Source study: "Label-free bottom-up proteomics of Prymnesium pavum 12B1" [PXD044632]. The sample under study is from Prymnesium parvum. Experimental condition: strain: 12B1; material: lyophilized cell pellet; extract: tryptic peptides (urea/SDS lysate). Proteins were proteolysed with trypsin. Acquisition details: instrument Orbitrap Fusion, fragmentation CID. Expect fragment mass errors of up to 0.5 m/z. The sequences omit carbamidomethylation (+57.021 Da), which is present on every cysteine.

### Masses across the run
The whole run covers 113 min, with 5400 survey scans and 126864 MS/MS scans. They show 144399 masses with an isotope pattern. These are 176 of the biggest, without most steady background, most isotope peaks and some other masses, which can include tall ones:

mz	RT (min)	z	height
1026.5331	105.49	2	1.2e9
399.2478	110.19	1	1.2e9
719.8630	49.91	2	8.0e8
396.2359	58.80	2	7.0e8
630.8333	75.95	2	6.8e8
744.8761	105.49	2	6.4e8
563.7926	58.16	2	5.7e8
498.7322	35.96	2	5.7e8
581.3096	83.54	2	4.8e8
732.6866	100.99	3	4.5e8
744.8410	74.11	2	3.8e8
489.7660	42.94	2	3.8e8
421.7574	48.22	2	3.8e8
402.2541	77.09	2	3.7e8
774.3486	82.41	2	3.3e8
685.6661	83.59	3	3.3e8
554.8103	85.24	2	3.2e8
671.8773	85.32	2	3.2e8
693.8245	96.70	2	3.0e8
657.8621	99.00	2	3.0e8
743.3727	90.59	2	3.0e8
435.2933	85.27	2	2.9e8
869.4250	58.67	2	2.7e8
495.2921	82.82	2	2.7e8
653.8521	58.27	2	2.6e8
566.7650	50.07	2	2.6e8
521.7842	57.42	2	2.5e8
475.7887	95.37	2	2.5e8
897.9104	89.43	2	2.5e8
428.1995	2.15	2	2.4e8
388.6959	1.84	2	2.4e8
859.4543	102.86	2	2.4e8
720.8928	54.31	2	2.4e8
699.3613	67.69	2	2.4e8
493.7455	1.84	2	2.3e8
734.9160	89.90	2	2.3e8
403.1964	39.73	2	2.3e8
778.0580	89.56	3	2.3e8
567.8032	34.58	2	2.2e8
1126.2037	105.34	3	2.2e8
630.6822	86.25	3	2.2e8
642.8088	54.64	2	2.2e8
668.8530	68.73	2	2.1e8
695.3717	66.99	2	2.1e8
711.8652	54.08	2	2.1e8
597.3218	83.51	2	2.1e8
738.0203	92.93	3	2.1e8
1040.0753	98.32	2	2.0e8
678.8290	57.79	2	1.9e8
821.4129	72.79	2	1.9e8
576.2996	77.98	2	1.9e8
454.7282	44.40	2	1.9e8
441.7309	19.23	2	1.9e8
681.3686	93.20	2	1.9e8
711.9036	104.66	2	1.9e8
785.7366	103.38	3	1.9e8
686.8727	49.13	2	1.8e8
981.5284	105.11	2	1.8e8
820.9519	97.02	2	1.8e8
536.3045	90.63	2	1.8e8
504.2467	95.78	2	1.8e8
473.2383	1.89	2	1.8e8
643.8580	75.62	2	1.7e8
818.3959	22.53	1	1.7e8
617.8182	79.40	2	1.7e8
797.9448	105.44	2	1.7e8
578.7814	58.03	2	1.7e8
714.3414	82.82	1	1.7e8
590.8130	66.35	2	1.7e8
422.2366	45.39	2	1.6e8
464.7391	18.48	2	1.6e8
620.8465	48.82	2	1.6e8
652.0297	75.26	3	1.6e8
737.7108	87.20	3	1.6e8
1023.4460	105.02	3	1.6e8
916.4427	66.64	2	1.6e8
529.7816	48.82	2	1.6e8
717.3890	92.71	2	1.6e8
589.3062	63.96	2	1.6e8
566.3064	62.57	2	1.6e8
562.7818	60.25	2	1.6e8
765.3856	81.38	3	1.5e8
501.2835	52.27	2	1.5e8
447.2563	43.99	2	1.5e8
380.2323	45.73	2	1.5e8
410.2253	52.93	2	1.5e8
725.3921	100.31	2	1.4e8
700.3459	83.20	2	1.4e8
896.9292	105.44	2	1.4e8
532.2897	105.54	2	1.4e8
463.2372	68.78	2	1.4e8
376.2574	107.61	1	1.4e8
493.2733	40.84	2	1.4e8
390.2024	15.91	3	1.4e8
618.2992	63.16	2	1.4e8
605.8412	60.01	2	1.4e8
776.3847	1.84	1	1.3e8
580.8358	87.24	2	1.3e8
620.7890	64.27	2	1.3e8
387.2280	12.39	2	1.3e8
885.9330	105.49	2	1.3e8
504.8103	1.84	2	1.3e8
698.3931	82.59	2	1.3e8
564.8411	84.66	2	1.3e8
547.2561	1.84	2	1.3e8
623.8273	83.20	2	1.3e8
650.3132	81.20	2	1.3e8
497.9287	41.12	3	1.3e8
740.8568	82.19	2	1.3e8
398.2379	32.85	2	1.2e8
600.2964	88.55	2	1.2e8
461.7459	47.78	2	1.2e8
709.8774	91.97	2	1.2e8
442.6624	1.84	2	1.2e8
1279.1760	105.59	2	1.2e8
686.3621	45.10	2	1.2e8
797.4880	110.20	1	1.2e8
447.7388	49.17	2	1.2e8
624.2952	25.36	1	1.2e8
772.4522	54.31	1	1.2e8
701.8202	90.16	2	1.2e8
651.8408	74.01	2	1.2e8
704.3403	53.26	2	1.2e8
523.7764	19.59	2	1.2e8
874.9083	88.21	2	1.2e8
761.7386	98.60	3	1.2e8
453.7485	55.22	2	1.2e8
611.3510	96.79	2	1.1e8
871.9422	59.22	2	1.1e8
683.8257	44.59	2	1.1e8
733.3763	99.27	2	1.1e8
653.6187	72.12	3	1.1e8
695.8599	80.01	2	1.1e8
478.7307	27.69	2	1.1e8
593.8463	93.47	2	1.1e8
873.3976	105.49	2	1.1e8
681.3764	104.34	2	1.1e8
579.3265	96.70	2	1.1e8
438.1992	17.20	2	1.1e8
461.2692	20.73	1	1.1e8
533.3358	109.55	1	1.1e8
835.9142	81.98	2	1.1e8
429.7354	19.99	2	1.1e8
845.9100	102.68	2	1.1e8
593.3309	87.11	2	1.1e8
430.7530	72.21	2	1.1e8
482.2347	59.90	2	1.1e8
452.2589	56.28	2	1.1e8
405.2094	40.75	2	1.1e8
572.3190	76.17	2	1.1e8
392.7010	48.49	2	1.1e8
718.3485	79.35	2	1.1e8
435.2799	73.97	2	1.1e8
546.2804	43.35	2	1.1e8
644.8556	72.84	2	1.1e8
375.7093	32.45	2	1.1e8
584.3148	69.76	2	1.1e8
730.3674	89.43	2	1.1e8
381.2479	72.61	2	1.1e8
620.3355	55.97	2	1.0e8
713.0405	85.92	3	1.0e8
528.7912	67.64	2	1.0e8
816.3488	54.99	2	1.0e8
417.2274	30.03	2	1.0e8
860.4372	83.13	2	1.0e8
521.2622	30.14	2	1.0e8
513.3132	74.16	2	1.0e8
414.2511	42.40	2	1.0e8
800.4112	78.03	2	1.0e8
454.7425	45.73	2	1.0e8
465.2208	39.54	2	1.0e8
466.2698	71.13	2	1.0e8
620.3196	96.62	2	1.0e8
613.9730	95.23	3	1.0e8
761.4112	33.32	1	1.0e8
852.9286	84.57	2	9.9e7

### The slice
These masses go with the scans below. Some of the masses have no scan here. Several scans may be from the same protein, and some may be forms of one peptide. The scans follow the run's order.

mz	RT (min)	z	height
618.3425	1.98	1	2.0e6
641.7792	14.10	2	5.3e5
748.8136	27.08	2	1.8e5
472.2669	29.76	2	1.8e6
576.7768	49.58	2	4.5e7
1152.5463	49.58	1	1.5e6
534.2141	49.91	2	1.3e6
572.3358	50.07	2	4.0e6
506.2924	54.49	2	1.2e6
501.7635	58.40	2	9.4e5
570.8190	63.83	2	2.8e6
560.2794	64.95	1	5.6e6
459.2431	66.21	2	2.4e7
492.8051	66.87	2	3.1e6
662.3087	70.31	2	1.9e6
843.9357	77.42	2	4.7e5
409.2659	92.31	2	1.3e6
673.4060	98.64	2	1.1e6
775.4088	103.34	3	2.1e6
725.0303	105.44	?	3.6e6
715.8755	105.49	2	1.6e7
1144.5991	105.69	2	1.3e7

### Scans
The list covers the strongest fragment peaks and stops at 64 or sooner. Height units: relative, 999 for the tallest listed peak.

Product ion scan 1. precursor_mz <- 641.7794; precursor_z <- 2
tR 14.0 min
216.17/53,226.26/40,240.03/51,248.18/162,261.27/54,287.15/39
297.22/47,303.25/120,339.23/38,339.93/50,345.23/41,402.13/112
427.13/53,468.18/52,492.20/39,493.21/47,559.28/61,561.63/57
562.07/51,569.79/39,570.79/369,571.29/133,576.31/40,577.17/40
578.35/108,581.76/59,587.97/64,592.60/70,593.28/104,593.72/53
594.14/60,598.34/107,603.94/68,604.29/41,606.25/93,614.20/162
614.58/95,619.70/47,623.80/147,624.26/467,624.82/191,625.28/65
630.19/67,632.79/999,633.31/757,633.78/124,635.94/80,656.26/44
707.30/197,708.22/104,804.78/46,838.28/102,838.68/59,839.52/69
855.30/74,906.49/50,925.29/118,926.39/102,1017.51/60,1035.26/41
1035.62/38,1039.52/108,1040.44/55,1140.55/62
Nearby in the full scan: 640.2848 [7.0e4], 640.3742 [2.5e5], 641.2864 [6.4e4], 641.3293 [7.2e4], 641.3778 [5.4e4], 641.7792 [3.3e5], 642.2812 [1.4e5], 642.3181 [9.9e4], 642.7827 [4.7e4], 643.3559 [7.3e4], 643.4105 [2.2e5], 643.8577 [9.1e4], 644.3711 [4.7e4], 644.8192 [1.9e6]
Peak identities: 216.17 -> a(3); 226.26 -> b(3)-H2O; 248.18 -> y(2); 427.13 -> b(5)-H2O; 492.20 -> y(4); 559.28 -> b(6)-NH3; 570.79 -> y(10)++; 593.28 -> y(5); 606.25 -> y(11)++; 632.79 -> precursor-H2O++; 707.30 -> y(6); 708.22 -> y(6) isotope; 838.28 -> y(7); 906.49 -> b(9); 925.29 -> y(8); 1017.51 -> b(10)-H2O; 1035.26 -> b(10); 1039.52 -> y(9); 1040.44 -> y(9) isotope; 1140.55 -> y(10)
Best match: AATNSMNTDETK (almost certain, 99%)
Source protein: Eukaryotic translation initiation factor 3 30 kDa subunit (AB1Y20_012717, A0AB34IJ95)

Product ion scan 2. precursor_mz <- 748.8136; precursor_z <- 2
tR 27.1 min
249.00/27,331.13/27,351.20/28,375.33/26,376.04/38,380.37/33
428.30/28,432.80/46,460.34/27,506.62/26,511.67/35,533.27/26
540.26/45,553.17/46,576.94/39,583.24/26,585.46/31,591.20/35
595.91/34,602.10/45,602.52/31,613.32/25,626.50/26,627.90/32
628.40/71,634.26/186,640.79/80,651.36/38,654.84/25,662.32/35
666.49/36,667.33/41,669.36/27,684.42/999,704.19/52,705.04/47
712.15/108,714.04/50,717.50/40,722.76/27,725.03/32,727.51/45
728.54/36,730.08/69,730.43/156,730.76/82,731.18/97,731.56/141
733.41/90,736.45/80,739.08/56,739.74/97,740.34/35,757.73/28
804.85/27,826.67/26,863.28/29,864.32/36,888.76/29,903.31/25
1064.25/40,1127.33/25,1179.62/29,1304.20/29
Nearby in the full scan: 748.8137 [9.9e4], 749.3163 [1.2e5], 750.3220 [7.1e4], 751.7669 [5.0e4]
Peak identities: 375.33 -> b(4); 533.27 -> y(10)++; 634.26 -> y(5); 640.79 -> y(13)++; 733.41 -> y(6); 739.74 -> precursor-H2O++; 863.28 -> b(10); 864.32 -> y(7); 1179.62 -> y(12)
Best match: SETGGGGSMVEESNR (almost certain, 99%)
Source protein: DUF4200 domain-containing protein (AB1Y20_001911, A0AB34J7L3)

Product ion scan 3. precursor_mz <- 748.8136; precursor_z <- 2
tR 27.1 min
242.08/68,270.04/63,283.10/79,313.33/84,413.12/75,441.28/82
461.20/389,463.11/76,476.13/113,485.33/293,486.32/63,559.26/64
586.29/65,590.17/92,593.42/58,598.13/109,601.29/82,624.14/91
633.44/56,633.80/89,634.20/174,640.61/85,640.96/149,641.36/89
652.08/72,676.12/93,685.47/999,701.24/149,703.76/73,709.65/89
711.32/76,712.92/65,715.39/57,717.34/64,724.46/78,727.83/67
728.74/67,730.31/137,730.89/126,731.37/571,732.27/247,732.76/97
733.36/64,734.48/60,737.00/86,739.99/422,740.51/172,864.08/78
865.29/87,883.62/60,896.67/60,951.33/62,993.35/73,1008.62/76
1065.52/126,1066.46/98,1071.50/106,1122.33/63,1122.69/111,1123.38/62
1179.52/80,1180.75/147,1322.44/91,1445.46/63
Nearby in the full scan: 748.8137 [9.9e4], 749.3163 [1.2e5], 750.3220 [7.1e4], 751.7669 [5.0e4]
The same precursor as scan 2 and at about the same time. The peaks in common include that scan's y(5), y(12) and y(13)++.
Peak identities: 461.20 -> a(6); 476.13 -> y(8)++; 590.17 -> y(12)++; 634.20 -> y(5); 640.96 -> y(13)++; 715.39 -> y(6)-H2O; 739.99 -> precursor-H2O++; 951.33 -> y(8); 1065.52 -> y(10); 1066.46 -> y(10) isotope; 1122.33 -> y(11); 1179.52 -> y(12); 1322.44 -> b(14)
Best match: SETGGGGSMVEESNR (almost certain, 99%)
Source protein: DUF4200 domain-containing protein (AB1Y20_001911, A0AB34J7L3)

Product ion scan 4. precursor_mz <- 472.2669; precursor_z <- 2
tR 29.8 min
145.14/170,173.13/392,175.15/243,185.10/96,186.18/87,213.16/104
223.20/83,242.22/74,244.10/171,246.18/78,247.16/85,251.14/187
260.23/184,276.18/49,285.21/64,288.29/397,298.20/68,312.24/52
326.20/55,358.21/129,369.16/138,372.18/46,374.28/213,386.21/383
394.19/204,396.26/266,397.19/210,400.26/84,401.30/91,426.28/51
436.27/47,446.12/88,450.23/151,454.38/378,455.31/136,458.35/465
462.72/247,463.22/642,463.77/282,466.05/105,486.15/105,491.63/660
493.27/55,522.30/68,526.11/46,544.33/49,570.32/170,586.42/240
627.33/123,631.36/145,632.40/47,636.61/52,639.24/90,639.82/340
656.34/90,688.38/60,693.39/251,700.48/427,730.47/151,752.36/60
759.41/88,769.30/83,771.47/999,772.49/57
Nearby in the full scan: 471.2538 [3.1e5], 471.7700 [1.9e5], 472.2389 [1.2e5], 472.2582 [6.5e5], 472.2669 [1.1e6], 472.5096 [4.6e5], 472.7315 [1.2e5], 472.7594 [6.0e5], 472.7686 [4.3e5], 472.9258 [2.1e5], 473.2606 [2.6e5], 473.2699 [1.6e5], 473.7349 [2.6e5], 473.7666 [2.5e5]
Peak identities: 145.14 -> a(2); 173.13 -> b(2); 175.15 -> y(1); 244.10 -> b(3); 288.29 -> y(2); 358.21 -> b(4); 386.21 -> y(7)++; 401.30 -> y(3); 458.35 -> y(4); 463.22 -> precursor-H2O++; 486.15 -> b(5); 586.42 -> y(5); 656.34 -> b(7); 700.48 -> y(6); 752.36 -> b(8)-NH3; 771.47 -> y(7); 772.49 -> y(7) isotope
Best match: TAANQGILR (almost certain, 99%)
Source protein: aspartate--tRNA ligase (AB1Y20_013434, A0AB34II90)

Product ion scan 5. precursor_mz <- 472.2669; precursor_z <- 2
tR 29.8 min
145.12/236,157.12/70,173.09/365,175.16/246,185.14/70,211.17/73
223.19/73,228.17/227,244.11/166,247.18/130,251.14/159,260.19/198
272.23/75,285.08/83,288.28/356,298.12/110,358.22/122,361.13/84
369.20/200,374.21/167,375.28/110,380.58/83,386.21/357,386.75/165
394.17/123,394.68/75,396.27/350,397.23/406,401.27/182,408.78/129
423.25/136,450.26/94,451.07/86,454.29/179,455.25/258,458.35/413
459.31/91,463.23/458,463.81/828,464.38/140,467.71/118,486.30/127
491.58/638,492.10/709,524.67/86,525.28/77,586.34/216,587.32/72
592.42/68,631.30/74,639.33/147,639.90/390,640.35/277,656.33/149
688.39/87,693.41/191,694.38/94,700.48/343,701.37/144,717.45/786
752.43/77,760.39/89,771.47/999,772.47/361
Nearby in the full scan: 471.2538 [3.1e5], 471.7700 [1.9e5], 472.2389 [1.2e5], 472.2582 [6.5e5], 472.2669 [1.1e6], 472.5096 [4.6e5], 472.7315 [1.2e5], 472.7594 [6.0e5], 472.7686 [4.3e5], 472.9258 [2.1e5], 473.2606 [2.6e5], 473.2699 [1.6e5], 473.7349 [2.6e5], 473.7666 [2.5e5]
Same precursor as scan 4 and at about the same time. Recurring here: that scan's y(1), y(2), y(3), y(4), y(5), y(6), y(7) and y(7)++.
Peak identities: 145.12 -> a(2); 157.12 -> y(1)-H2O; 173.09 -> b(2); 175.16 -> y(1); 244.11 -> b(3); 288.28 -> y(2); 358.22 -> b(4); 386.21 -> y(7)++; 401.27 -> y(3); 458.35 -> y(4); 459.31 -> y(4) isotope; 463.23 -> precursor-H2O++; 486.30 -> b(5); 525.28 -> b(6)-H2O; 586.34 -> y(5); 587.32 -> y(5) isotope; 639.33 -> b(7)-NH3; 656.33 -> b(7); 700.48 -> y(6); 701.37 -> y(6) isotope; 752.43 -> b(8)-NH3; 771.47 -> y(7); 772.47 -> y(7) isotope
Best match: TAANQGILR (almost certain, 99%)
Source protein: aspartate--tRNA ligase (AB1Y20_013434, A0AB34II90)

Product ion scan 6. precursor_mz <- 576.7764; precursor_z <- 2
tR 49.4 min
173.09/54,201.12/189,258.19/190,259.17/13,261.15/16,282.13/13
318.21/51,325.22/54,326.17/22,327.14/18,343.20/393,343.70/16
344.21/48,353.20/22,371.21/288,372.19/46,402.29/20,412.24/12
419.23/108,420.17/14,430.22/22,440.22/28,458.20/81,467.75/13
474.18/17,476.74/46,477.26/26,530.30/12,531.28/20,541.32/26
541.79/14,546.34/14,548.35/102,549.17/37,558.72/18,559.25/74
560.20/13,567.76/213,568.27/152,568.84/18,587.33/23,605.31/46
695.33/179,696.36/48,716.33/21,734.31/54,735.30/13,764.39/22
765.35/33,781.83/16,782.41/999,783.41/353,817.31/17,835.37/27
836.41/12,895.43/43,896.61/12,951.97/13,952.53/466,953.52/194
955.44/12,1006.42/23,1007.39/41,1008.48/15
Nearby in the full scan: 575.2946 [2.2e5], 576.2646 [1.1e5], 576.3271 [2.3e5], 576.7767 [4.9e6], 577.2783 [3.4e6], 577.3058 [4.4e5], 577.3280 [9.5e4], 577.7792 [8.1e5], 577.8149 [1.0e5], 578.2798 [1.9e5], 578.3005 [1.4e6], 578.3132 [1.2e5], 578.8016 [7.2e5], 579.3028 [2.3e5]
Peak identities: 173.09 -> a(2); 201.12 -> b(2); 258.19 -> b(3); 261.15 -> y(2); 318.21 -> y(3); 343.20 -> a(4); 353.20 -> b(4)-H2O; 371.21 -> b(4); 372.19 -> b(4) isotope; 419.23 -> y(4); 420.17 -> y(4) isotope; 430.22 -> a(5); 440.22 -> b(5)-H2O; 458.20 -> b(5); 476.74 -> y(9)++; 531.28 -> y(5)-NH3; 541.32 -> y(10)++; 548.35 -> y(5); 549.17 -> y(5) isotope; 567.76 -> precursor-H2O++; 587.33 -> b(6)-H2O; 605.31 -> b(6); 695.33 -> y(6); 696.36 -> y(6) isotope; 716.33 -> b(7)-H2O; 734.31 -> b(7); 735.30 -> b(7) isotope; 764.39 -> y(7)-H2O; 765.35 -> y(7)-NH3; 782.41 -> y(7); 783.41 -> y(7) isotope; 835.37 -> b(8); 836.41 -> b(8) isotope; 895.43 -> y(8); 896.61 -> y(8) isotope; 952.53 -> y(9); 953.52 -> y(9) isotope; 1006.42 -> b(10)
Best match: AEGISFETGNK (almost certain, 99%)
Source protein: Uncharacterized protein (AB1Y20_012341, A0AB34INU4)

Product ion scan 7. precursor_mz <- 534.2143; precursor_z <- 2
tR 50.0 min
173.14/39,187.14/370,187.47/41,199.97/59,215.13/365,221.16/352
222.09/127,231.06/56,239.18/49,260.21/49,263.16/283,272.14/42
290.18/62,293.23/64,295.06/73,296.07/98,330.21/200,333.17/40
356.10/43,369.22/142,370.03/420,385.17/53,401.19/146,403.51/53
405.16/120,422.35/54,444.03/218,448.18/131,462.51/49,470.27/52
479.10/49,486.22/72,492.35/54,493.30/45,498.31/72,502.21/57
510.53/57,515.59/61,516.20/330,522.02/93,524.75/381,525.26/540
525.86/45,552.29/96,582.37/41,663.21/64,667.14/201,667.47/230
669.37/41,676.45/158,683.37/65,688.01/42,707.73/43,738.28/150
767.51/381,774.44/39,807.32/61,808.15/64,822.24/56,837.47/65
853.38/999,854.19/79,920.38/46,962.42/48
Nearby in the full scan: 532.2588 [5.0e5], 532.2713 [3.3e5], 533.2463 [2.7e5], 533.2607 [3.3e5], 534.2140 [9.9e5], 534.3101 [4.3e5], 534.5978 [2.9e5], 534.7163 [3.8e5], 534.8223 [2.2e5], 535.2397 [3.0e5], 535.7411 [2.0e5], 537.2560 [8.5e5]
Peak identities: 187.14 -> a(2); 215.13 -> b(2); 272.14 -> y(2)-H2O; 290.18 -> y(2); 330.21 -> b(3); 370.03 -> y(6)++; 401.19 -> b(4); 405.16 -> y(3); 516.20 -> b(5); 525.26 -> precursor-H2O++; 552.29 -> y(4); 663.21 -> b(6); 667.47 -> y(5); 738.28 -> y(6); 853.38 -> y(7); 854.19 -> y(7) isotope
Best match: DVDADFDDR (almost certain, 99%)
Source protein: Eukaryotic translation initiation factor 3 30 kDa subunit (AB1Y20_012717, A0AB34IJ95)

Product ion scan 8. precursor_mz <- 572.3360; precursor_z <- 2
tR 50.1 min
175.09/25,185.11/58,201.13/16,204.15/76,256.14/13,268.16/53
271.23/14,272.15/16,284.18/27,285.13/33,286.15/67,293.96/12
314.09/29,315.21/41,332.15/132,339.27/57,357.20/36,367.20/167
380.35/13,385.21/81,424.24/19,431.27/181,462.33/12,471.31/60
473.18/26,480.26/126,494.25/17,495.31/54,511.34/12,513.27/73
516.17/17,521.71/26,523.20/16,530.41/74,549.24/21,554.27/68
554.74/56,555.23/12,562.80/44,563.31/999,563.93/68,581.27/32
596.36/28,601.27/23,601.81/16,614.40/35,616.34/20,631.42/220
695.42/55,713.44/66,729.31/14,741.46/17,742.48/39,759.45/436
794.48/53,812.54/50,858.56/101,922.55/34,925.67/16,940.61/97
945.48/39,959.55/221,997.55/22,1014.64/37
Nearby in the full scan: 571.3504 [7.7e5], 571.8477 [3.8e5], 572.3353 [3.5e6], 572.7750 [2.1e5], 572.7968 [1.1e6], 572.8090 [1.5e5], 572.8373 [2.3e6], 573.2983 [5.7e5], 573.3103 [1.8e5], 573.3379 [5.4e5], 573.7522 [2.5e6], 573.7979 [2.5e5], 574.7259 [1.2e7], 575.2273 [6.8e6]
Peak identities: 185.11 -> b(2); 204.15 -> y(2); 268.16 -> b(3)-H2O; 286.15 -> b(3); 314.09 -> y(3)-H2O; 315.21 -> y(3)-NH3; 332.15 -> y(3); 357.20 -> a(4); 367.20 -> b(4)-H2O; 385.21 -> b(4); 431.27 -> y(4); 480.26 -> y(9)++; 495.31 -> b(5)-H2O; 530.41 -> y(5); 563.31 -> precursor-H2O++; 596.36 -> b(6)-H2O; 631.42 -> y(6); 695.42 -> b(7)-H2O; 713.44 -> b(7); 741.46 -> y(7)-H2O; 742.48 -> y(7)-NH3; 759.45 -> y(7); 794.48 -> b(8)-H2O; 812.54 -> b(8); 858.56 -> y(8); 922.55 -> b(9)-H2O; 940.61 -> b(9); 959.55 -> y(9); 997.55 -> b(10)
Best match: LATVQTVVQGK (almost certain, 99%)
Source protein: aspartate--tRNA ligase (AB1Y20_013434, A0AB34II90)

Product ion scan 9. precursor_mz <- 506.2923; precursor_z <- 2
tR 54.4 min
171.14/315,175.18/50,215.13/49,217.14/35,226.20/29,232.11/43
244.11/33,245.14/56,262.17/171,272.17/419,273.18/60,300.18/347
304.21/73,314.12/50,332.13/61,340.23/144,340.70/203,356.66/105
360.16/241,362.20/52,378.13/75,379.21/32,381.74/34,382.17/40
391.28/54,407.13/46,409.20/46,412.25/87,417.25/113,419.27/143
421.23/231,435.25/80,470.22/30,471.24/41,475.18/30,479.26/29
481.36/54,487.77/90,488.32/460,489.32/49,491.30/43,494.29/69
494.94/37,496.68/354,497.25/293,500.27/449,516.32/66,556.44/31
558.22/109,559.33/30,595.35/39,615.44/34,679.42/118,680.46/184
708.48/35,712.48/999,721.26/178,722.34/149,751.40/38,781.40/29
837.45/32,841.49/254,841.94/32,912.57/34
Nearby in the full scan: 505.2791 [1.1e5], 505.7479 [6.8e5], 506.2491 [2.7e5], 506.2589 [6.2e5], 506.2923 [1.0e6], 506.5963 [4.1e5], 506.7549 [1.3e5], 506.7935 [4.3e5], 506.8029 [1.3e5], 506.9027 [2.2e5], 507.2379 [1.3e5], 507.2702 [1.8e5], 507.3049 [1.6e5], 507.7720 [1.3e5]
Peak identities: 171.14 -> b(2); 175.18 -> y(1); 272.17 -> a(3); 300.18 -> b(3); 304.21 -> y(2); 356.66 -> y(6)++; 412.25 -> y(7)-H2O++; 417.25 -> y(3); 421.23 -> y(7)++; 497.25 -> precursor-H2O++; 516.32 -> y(4); 595.35 -> b(6); 615.44 -> y(5); 680.46 -> a(7); 708.48 -> b(7); 712.48 -> y(6); 837.45 -> b(8); 841.49 -> y(7); 912.57 -> y(8)
Best match: VAEPVVLER (almost certain, 99%)
Source protein: Eukaryotic translation initiation factor 3 30 kDa subunit (AB1Y20_012717, A0AB34IJ95)

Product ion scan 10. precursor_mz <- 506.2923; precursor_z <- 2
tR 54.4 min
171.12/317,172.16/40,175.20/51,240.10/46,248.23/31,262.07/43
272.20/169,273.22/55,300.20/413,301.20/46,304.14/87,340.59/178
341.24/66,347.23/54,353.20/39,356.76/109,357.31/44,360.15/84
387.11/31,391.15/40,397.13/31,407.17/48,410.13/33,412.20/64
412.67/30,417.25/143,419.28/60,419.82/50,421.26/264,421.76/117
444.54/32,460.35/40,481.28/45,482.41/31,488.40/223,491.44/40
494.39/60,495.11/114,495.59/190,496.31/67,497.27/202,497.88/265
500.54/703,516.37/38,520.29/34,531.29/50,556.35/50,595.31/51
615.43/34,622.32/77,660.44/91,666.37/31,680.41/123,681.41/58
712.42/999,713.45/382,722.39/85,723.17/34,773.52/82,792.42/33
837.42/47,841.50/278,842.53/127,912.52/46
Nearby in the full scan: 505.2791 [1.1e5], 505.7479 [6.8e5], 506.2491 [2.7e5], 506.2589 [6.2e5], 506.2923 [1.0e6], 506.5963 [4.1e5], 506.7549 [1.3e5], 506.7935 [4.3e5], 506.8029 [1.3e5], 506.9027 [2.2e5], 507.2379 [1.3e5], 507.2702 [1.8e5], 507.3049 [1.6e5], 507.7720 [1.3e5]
Same precursor as scan 9 and at about the same time. Shared peaks include scan 9's y(3), y(4), y(5), y(6), y(6)++, y(7), y(7)++ and y(8).
Peak identities: 171.12 -> b(2); 175.20 -> y(1); 272.20 -> a(3); 300.20 -> b(3); 304.14 -> y(2); 356.76 -> y(6)++; 397.13 -> b(4); 417.25 -> y(3); 421.26 -> y(7)++; 496.31 -> b(5); 497.27 -> precursor-H2O++; 516.37 -> y(4); 595.31 -> b(6); 615.43 -> y(5); 680.41 -> a(7); 712.42 -> y(6); 713.45 -> y(6) isotope; 837.42 -> b(8); 841.50 -> y(7); 842.53 -> y(7) isotope; 912.52 -> y(8)
Best match: VAEPVVLER (almost certain, 99%)
Source protein: Eukaryotic translation initiation factor 3 30 kDa subunit (AB1Y20_012717, A0AB34IJ95)

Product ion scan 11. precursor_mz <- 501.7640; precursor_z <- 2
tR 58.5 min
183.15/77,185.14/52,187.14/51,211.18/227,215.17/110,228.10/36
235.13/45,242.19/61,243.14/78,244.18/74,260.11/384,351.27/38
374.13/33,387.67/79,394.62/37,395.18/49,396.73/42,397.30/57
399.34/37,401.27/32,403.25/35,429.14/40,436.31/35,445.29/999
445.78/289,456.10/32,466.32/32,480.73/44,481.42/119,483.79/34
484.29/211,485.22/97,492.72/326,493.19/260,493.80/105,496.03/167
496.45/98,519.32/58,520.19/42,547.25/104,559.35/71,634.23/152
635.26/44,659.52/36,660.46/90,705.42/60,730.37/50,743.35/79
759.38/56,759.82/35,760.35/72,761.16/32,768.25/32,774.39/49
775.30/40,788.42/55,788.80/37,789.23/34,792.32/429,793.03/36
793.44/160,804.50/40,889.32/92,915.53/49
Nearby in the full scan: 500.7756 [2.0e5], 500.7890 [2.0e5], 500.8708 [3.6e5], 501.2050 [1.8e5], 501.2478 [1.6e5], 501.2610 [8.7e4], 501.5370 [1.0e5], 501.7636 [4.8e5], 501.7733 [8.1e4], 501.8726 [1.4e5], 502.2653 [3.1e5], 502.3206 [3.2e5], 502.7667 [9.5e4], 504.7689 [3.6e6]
Peak identities: 183.15 -> a(2); 211.18 -> b(2); 260.11 -> y(5)++; 351.27 -> b(4)-H2O; 445.29 -> y(9)++; 466.32 -> b(5)-H2O; 484.29 -> b(5); 492.72 -> precursor-H2O++; 519.32 -> y(5); 634.23 -> y(6); 635.26 -> y(6) isotope; 705.42 -> y(7); 759.38 -> b(8); 774.39 -> y(8)-H2O; 792.32 -> y(8); 889.32 -> y(9)
Best match: LPSADGFAPK (almost certain, 99%)
Source protein: Eukaryotic translation initiation factor 3 30 kDa subunit (AB1Y20_012717, A0AB34IJ95)

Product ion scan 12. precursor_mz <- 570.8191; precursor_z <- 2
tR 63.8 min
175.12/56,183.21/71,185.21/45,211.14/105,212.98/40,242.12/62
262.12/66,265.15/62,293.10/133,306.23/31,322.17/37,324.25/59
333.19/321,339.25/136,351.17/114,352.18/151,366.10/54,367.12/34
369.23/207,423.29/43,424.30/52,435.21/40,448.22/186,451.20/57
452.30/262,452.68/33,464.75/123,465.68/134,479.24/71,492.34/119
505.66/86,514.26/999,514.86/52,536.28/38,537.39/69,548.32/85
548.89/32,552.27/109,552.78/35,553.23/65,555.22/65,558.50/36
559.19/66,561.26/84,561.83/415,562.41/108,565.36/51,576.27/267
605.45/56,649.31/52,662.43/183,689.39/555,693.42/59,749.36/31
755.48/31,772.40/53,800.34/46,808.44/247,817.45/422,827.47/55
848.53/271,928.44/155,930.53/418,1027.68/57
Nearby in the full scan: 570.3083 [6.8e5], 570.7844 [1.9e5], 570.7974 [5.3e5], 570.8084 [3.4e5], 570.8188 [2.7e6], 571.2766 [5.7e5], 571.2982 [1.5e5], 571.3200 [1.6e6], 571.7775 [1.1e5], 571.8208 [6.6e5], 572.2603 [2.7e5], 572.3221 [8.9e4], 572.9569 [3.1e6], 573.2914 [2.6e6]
Peak identities: 175.12 -> y(1); 183.21 -> a(2); 211.14 -> b(2); 262.12 -> y(2); 306.23 -> b(3)-H2O; 324.25 -> b(3); 333.19 -> y(3); 424.30 -> a(4); 435.21 -> b(4)-NH3; 448.22 -> y(4); 452.30 -> b(4); 465.68 -> y(8)++; 514.26 -> y(9)++; 537.39 -> a(5); 548.32 -> b(5)-NH3; 559.19 -> y(5)-NH3; 561.83 -> precursor-H2O++; 565.36 -> b(5); 576.27 -> y(5); 689.39 -> y(6); 693.42 -> b(6); 800.34 -> y(7)-NH3; 808.44 -> b(7); 817.45 -> y(7); 930.53 -> y(8); 1027.68 -> y(9)
Best match: LPLQLQDASR (almost certain, 99%)
Source protein: aspartate--tRNA ligase (AB1Y20_013434, A0AB34II90)

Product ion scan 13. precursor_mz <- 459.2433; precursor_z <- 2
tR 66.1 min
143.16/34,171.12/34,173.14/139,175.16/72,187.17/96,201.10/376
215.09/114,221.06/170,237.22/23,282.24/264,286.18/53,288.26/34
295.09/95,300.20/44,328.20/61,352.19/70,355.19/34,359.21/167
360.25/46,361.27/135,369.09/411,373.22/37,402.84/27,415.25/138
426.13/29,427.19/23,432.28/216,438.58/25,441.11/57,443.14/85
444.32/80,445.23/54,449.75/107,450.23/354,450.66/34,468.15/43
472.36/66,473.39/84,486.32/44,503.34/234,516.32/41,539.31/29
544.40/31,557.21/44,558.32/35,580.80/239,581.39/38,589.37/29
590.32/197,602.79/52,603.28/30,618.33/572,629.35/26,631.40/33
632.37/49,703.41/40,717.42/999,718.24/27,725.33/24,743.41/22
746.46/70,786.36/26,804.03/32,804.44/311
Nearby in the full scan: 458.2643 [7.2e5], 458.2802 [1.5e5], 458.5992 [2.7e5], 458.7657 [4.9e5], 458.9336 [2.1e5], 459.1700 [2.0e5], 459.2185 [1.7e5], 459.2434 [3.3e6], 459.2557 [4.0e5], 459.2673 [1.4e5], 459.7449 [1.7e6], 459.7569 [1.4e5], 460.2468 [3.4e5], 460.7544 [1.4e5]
Peak identities: 173.14 -> a(2); 175.16 -> y(1); 201.10 -> b(2); 288.26 -> b(3); 355.19 -> y(3)-H2O; 359.21 -> b(4); 360.25 -> b(4) isotope; 373.22 -> y(3); 450.23 -> precursor-H2O++; 717.42 -> y(6); 718.24 -> y(6) isotope; 725.33 -> b(7)-H2O; 743.41 -> b(7); 786.36 -> y(7)-H2O; 804.44 -> y(7)
Best match: ISSAWTPR (about even, 60%) / none of these (about even, 40%)
Source protein: Uncharacterized protein (AB1Y20_014882, A0AB34JV37), if the peptide is right

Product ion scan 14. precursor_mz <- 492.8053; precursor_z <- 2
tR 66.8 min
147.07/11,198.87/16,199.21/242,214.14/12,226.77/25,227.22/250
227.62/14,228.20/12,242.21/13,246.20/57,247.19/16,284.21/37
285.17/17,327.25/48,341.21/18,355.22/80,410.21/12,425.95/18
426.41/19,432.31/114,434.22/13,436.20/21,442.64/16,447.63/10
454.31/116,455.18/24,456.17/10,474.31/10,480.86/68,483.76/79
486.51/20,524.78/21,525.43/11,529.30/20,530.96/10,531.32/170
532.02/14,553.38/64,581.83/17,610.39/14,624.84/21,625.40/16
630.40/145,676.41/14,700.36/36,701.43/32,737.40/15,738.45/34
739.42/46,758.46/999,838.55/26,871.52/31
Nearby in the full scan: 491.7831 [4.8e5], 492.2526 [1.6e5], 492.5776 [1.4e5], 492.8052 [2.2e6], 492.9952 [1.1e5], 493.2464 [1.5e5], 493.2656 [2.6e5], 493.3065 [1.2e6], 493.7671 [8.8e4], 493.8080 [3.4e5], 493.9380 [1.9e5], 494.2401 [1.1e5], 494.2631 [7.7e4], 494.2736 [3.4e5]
Peak identities: 199.21 -> a(2); 227.22 -> b(2); 246.20 -> y(2); 284.21 -> b(3); 327.25 -> a(4); 355.22 -> b(4); 432.31 -> y(4); 454.31 -> b(5); 455.18 -> b(5) isotope; 483.76 -> precursor-H2O++; 531.32 -> y(5); 553.38 -> b(6); 630.40 -> y(6); 739.42 -> b(8); 758.46 -> y(8); 838.55 -> b(9); 871.52 -> y(9)
Best match: LLGAVVGEVK (almost certain, 99%)
Source protein: aspartate--tRNA ligase (AB1Y20_013434, A0AB34II90)

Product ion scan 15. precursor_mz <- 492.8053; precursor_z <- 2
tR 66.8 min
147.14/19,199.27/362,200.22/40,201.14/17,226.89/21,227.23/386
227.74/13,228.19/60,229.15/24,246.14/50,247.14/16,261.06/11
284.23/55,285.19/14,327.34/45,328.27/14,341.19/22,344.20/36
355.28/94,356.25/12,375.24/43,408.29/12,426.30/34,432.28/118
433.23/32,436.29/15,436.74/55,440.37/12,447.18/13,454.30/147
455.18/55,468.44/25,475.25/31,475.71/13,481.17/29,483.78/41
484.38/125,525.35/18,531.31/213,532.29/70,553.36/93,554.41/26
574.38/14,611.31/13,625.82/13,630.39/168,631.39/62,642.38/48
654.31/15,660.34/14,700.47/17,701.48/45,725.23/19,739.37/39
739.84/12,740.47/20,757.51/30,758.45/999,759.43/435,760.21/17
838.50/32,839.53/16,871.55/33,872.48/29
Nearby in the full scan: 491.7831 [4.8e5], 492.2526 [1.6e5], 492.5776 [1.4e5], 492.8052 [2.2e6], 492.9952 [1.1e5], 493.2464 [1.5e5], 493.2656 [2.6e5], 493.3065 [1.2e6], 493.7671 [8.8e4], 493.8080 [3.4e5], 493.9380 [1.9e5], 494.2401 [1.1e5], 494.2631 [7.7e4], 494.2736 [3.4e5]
Same precursor as scan 14 and at about the same time. The peaks in common include that scan's b(8), b(9), y(2), y(4), y(5), y(6), y(8) and y(9).
Peak identities: 199.27 -> a(2); 227.23 -> b(2); 246.14 -> y(2); 284.23 -> b(3); 327.34 -> a(4); 355.28 -> b(4); 356.25 -> b(4) isotope; 375.24 -> y(3); 426.30 -> a(5); 432.28 -> y(4); 433.23 -> y(4) isotope; 454.30 -> b(5); 455.18 -> b(5) isotope; 483.78 -> precursor-H2O++; 531.31 -> y(5); 532.29 -> y(5) isotope; 553.36 -> b(6); 554.41 -> b(6) isotope; 630.39 -> y(6); 631.39 -> y(6) isotope; 701.48 -> y(7); 739.37 -> b(8); 758.45 -> y(8); 759.43 -> y(8) isotope; 838.50 -> b(9); 839.53 -> b(9) isotope; 871.55 -> y(9)
Best match: LLGAVVGEVK (almost certain, 99%)
Source protein: aspartate--tRNA ligase (AB1Y20_013434, A0AB34II90)

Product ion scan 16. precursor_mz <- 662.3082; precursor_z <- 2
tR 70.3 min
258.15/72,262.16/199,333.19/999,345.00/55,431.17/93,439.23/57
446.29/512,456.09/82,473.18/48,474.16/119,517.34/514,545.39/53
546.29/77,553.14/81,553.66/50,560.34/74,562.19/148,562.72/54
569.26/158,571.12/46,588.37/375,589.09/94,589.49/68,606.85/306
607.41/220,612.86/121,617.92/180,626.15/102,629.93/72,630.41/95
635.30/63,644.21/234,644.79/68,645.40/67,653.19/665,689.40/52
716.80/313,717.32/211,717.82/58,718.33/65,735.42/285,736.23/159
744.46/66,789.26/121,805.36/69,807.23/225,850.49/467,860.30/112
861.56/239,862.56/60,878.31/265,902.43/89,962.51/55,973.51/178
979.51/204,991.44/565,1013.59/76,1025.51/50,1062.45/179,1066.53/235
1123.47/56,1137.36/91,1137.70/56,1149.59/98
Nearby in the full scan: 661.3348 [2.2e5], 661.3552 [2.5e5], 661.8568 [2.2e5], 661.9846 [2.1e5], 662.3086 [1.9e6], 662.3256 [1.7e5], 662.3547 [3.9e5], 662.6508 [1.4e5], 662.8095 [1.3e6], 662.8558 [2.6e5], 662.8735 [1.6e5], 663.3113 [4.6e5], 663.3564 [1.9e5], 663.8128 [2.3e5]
Peak identities: 258.15 -> b(3); 262.16 -> y(2); 333.19 -> y(3); 446.29 -> y(4); 456.09 -> b(5)-H2O; 474.16 -> b(5); 517.34 -> y(5); 569.26 -> y(11)++; 571.12 -> b(6)-H2O; 588.37 -> y(6); 589.09 -> b(6); 653.19 -> precursor-H2O++; 717.32 -> y(7)-H2O; 735.42 -> y(7); 789.26 -> b(8)-H2O; 807.23 -> b(8); 850.49 -> y(8); 860.30 -> b(9)-H2O; 878.31 -> b(9); 962.51 -> y(9)-NH3; 973.51 -> b(10)-H2O; 979.51 -> y(9); 991.44 -> b(10); 1062.45 -> b(11); 1066.53 -> y(10); 1137.70 -> y(11); 1149.59 -> b(12)
Best match: GEASEDFAAIASR (almost certain, 99%)
Source protein: aspartate--tRNA ligase (AB1Y20_013434, A0AB34II90)

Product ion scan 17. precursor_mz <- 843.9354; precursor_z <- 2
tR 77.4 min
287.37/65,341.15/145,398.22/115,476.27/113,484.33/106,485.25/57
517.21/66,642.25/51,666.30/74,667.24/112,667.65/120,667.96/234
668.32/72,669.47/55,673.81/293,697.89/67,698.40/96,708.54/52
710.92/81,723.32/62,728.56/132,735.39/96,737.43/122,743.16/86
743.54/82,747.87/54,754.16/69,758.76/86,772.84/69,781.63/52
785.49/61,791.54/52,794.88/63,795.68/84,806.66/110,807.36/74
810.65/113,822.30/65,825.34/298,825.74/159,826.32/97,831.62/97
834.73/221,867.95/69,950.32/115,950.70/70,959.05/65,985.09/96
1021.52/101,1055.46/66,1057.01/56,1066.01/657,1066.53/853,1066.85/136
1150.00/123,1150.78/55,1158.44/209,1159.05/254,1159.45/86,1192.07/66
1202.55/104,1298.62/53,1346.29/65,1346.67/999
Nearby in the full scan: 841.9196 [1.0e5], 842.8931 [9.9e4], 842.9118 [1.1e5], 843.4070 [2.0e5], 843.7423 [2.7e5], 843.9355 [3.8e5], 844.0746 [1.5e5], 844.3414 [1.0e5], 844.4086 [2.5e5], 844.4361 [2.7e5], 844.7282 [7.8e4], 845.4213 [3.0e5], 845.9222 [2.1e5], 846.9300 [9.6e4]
Peak identities: 341.15 -> b(4); 476.27 -> y(4); 666.30 -> b(7); 673.81 -> y(13)++; 723.32 -> y(14)++; 735.39 -> y(6); 737.43 -> b(8); 1021.52 -> y(10); 1298.62 -> b(14); 1346.67 -> y(13)
Best match: AVAVPVEAGSACVSELK (almost certain, 99%)
Source protein: Uncharacterized protein (AB1Y20_013656, A0AB34IIF1)

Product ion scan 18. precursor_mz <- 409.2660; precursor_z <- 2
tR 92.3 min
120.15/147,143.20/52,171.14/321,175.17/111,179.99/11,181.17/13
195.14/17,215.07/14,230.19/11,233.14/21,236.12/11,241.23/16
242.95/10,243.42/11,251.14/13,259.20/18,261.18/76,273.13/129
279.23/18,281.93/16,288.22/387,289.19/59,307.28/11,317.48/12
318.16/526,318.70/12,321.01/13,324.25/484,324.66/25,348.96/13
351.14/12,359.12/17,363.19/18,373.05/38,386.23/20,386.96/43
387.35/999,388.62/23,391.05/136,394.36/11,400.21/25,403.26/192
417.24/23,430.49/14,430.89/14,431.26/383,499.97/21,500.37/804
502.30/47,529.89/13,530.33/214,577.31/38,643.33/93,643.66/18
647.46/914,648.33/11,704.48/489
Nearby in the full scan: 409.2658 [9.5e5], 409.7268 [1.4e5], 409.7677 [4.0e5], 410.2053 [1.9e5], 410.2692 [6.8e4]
Peak identities: 120.15 -> imm(F); 143.20 -> a(2); 171.14 -> b(2); 175.17 -> y(1); 288.22 -> y(2); 318.16 -> b(3); 324.25 -> y(5)++; 387.35 -> y(3); 400.21 -> precursor-H2O++; 403.26 -> a(4); 431.26 -> b(4); 500.37 -> y(4); 502.30 -> a(5); 530.33 -> b(5); 643.33 -> b(6); 647.46 -> y(5); 648.33 -> y(5) isotope; 704.48 -> y(6)
Best match: LGFLVLR (highly likely, 90%)
Source protein: aspartate--tRNA ligase (AB1Y20_013434, A0AB34II90)

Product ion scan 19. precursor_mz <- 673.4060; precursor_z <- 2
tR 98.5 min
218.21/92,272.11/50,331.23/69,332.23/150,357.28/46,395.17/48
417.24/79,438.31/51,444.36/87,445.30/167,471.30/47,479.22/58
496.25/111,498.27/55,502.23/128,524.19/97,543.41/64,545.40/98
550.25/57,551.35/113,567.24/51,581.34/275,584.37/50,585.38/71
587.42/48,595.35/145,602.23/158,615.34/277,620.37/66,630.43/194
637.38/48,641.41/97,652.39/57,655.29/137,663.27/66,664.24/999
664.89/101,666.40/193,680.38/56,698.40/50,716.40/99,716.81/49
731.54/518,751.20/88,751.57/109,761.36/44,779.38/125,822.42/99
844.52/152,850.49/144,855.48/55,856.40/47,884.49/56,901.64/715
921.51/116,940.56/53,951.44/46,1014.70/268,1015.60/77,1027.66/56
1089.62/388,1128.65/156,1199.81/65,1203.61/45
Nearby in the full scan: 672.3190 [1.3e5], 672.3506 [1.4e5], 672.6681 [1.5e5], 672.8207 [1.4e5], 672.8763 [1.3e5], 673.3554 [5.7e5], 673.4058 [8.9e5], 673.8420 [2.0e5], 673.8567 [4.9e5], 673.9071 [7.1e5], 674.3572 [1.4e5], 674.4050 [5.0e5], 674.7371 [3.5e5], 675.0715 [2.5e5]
Peak identities: 218.21 -> y(2); 331.23 -> y(3); 332.23 -> b(3); 357.28 -> y(7)-H2O++; 417.24 -> a(4); 444.36 -> y(4); 445.30 -> b(4); 502.23 -> b(5); 543.41 -> y(5); 581.34 -> y(11)++; 587.42 -> a(6); 615.34 -> b(6); 630.43 -> y(6); 664.24 -> precursor-H2O++; 698.40 -> b(7)-H2O; 716.40 -> b(7); 731.54 -> y(7); 844.52 -> y(8); 901.64 -> y(9); 1014.70 -> y(10); 1015.60 -> b(10); 1128.65 -> b(11); 1199.81 -> b(12)
Best match: LAM[+15.9949]LGITSVLIAK (almost certain, 99%)
Source protein: Uncharacterized protein (AB1Y20_012341, A0AB34INU4)

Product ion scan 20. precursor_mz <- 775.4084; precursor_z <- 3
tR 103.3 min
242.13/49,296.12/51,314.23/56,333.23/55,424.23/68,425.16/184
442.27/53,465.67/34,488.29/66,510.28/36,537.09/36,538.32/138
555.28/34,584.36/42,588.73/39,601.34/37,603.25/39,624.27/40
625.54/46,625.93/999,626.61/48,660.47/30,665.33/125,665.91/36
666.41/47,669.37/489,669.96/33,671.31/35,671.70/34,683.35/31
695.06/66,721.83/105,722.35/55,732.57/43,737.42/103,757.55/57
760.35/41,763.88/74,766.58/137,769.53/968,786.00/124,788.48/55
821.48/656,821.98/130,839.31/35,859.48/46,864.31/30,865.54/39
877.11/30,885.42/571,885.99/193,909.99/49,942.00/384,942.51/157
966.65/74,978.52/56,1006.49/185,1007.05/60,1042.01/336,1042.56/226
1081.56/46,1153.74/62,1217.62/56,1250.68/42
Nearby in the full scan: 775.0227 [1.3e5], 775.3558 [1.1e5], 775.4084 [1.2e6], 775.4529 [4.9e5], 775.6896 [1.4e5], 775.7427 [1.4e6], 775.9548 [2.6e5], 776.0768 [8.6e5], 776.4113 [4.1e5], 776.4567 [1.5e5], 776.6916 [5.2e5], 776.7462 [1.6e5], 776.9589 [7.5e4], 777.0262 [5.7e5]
Peak identities: 242.13 -> b(2); 296.12 -> b(3)-NH3; 424.23 -> b(4)-H2O; 425.16 -> b(4)-NH3; 442.27 -> b(4); 488.29 -> y(4); 538.32 -> b(5)-NH3; 555.28 -> b(5); 601.34 -> y(12)++; 603.25 -> y(5); 665.33 -> y(13)++ or b(6)-H2O; 683.35 -> b(6); 721.83 -> y(14)++; 737.42 -> b(7)-NH3; 786.00 -> y(15)++; 788.48 -> y(7); 821.48 -> y(16)++; 859.48 -> y(8); 865.54 -> b(8)-NH3; 885.42 -> y(17)++; 942.00 -> y(18)++; 978.52 -> b(9)-NH3; 1006.49 -> y(19)++; 1042.01 -> y(20)++
Best match: QLAELQAQLQAAEAAGKDELAR (almost certain, 99%)
Source protein: aspartate--tRNA ligase (AB1Y20_013434, A0AB34II90)

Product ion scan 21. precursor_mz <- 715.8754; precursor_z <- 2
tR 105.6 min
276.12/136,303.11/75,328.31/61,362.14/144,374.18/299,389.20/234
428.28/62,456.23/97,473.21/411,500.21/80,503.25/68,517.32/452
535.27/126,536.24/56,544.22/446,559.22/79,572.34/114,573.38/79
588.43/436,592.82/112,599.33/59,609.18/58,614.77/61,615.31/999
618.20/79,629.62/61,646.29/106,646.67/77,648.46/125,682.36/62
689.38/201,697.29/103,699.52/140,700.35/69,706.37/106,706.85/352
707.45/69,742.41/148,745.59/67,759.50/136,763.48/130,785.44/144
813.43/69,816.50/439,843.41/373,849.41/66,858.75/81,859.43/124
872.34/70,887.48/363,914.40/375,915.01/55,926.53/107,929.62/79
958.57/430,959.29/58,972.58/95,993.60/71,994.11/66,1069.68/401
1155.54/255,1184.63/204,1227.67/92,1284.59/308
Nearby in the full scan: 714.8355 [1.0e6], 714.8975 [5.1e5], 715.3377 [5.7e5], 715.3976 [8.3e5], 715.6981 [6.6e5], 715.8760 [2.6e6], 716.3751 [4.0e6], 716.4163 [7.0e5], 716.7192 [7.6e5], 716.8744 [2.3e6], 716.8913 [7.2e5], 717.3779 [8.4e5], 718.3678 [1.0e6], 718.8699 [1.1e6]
Peak identities: 276.12 -> y(2); 362.14 -> b(3); 503.25 -> y(5); 535.27 -> y(11)++; 572.34 -> b(5); 592.82 -> y(12)++; 618.20 -> y(6); 689.38 -> y(7); 706.85 -> precursor-H2O++; 742.41 -> b(7); 785.44 -> a(8) or y(8)-NH3; 813.43 -> b(8); 859.43 -> y(9); 972.58 -> y(10); 1069.68 -> y(11); 1155.54 -> b(12); 1184.63 -> y(12); 1284.59 -> b(13)
Best match: VFDPLGLADLGGEK (almost certain, 99%)
Source protein: Uncharacterized protein (AB1Y20_012341, A0AB34INU4)

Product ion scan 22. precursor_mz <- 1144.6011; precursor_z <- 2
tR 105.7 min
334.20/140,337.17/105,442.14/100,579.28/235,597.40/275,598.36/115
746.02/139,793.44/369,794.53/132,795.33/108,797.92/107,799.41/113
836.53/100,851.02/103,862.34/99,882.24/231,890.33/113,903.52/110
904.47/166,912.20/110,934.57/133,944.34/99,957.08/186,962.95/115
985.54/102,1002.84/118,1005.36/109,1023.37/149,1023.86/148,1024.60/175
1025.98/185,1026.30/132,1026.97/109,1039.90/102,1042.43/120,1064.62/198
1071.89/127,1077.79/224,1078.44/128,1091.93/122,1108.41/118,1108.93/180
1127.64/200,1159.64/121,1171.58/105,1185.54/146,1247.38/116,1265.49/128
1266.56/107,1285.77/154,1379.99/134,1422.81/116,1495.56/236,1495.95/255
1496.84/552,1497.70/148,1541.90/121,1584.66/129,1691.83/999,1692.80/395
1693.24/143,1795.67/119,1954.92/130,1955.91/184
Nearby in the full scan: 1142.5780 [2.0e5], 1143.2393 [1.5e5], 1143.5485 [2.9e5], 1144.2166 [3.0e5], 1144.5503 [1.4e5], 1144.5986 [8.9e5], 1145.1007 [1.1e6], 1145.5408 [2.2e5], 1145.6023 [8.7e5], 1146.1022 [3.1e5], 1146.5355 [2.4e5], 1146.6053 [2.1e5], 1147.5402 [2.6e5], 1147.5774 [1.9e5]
Peak identities: 334.20 -> y(3); 579.28 -> b(6)-H2O; 597.40 -> b(6); 598.36 -> b(6) isotope; 793.44 -> b(8); 794.53 -> b(8) isotope; 890.33 -> b(9); 985.54 -> b(10)-H2O; 1023.37 -> y(10); 1285.77 -> y(12); 1495.95 -> y(14); 1691.83 -> y(16); 1692.80 -> y(16) isotope; 1954.92 -> b(19); 1955.91 -> b(19) isotope
Best match: EIPGSIPVPIDFPAGGFLFAPF (highly likely, 90%)
Source protein: Uncharacterized protein (AB1Y20_012341, A0AB34INU4)

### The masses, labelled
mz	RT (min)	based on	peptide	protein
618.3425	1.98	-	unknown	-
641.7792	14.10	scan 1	AATNSMNTDETK	Eukaryotic translation initiation factor 3 30 kDa subunit (A0AB34IJ95)
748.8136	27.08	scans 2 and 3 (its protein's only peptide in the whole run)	SETGGGGSMVEESNR	DUF4200 domain-containing protein (A0AB34J7L3) (rests on one peptide)
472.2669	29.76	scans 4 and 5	TAANQGILR	aspartate--tRNA ligase (A0AB34II90)
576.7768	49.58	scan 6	AEGISFETGNK	Uncharacterized protein (A0AB34INU4)
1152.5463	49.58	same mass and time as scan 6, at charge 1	AEGISFETGNK	Uncharacterized protein (A0AB34INU4)
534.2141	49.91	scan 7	DVDADFDDR	Eukaryotic translation initiation factor 3 30 kDa subunit (A0AB34IJ95)
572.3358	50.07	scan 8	LATVQTVVQGK	aspartate--tRNA ligase (A0AB34II90)
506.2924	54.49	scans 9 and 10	VAEPVVLER	Eukaryotic translation initiation factor 3 30 kDa subunit (A0AB34IJ95)
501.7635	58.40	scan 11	LPSADGFAPK	Eukaryotic translation initiation factor 3 30 kDa subunit (A0AB34IJ95)
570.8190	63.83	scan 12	LPLQLQDASR	aspartate--tRNA ligase (A0AB34II90)
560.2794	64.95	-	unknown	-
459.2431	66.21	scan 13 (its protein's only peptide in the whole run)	ISSAWTPR (uncertain)	Uncharacterized protein (A0AB34JV37), if the peptide is right (rests on one peptide)
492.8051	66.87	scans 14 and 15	LLGAVVGEVK	aspartate--tRNA ligase (A0AB34II90)
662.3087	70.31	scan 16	GEASEDFAAIASR	aspartate--tRNA ligase (A0AB34II90)
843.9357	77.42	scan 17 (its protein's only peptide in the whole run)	AVAVPVEAGSACVSELK	Uncharacterized protein (A0AB34IIF1) (rests on one peptide)
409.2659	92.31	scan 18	LGFLVLR	aspartate--tRNA ligase (A0AB34II90)
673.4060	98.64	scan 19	LAM[+15.9949]LGITSVLIAK	Uncharacterized protein (A0AB34INU4)
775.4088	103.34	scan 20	QLAELQAQLQAAEAAGKDELAR	aspartate--tRNA ligase (A0AB34II90)
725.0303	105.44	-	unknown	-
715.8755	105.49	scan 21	VFDPLGLADLGGEK	Uncharacterized protein (A0AB34INU4)
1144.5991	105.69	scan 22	EIPGSIPVPIDFPAGGFLFAPF	Uncharacterized protein (A0AB34INU4)

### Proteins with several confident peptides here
- Scans 1, 7, 9, 10 and 11: 4 peptides of Eukaryotic translation initiation factor 3 30 kDa subunit (AB1Y20_012717, A0AB34IJ95). These scans cover residues 34-42, 127-136, 171-182 and 222-230 of its 238 residues.
- Scans 4, 5, 8, 12, 14, 15, 16, 18 and 20: 7 peptides of aspartate--tRNA ligase (AB1Y20_013434, A0AB34II90). These scans cover residues 57-69, 204-210, 213-223, 276-285, 313-321, 490-511 and 543-552 of its 669 residues.
- Scans 6, 19, 21 and 22: 4 peptides of Uncharacterized protein (AB1Y20_012341, A0AB34INU4). These scans cover residues 33-57 and 187-221 of its 221 residues.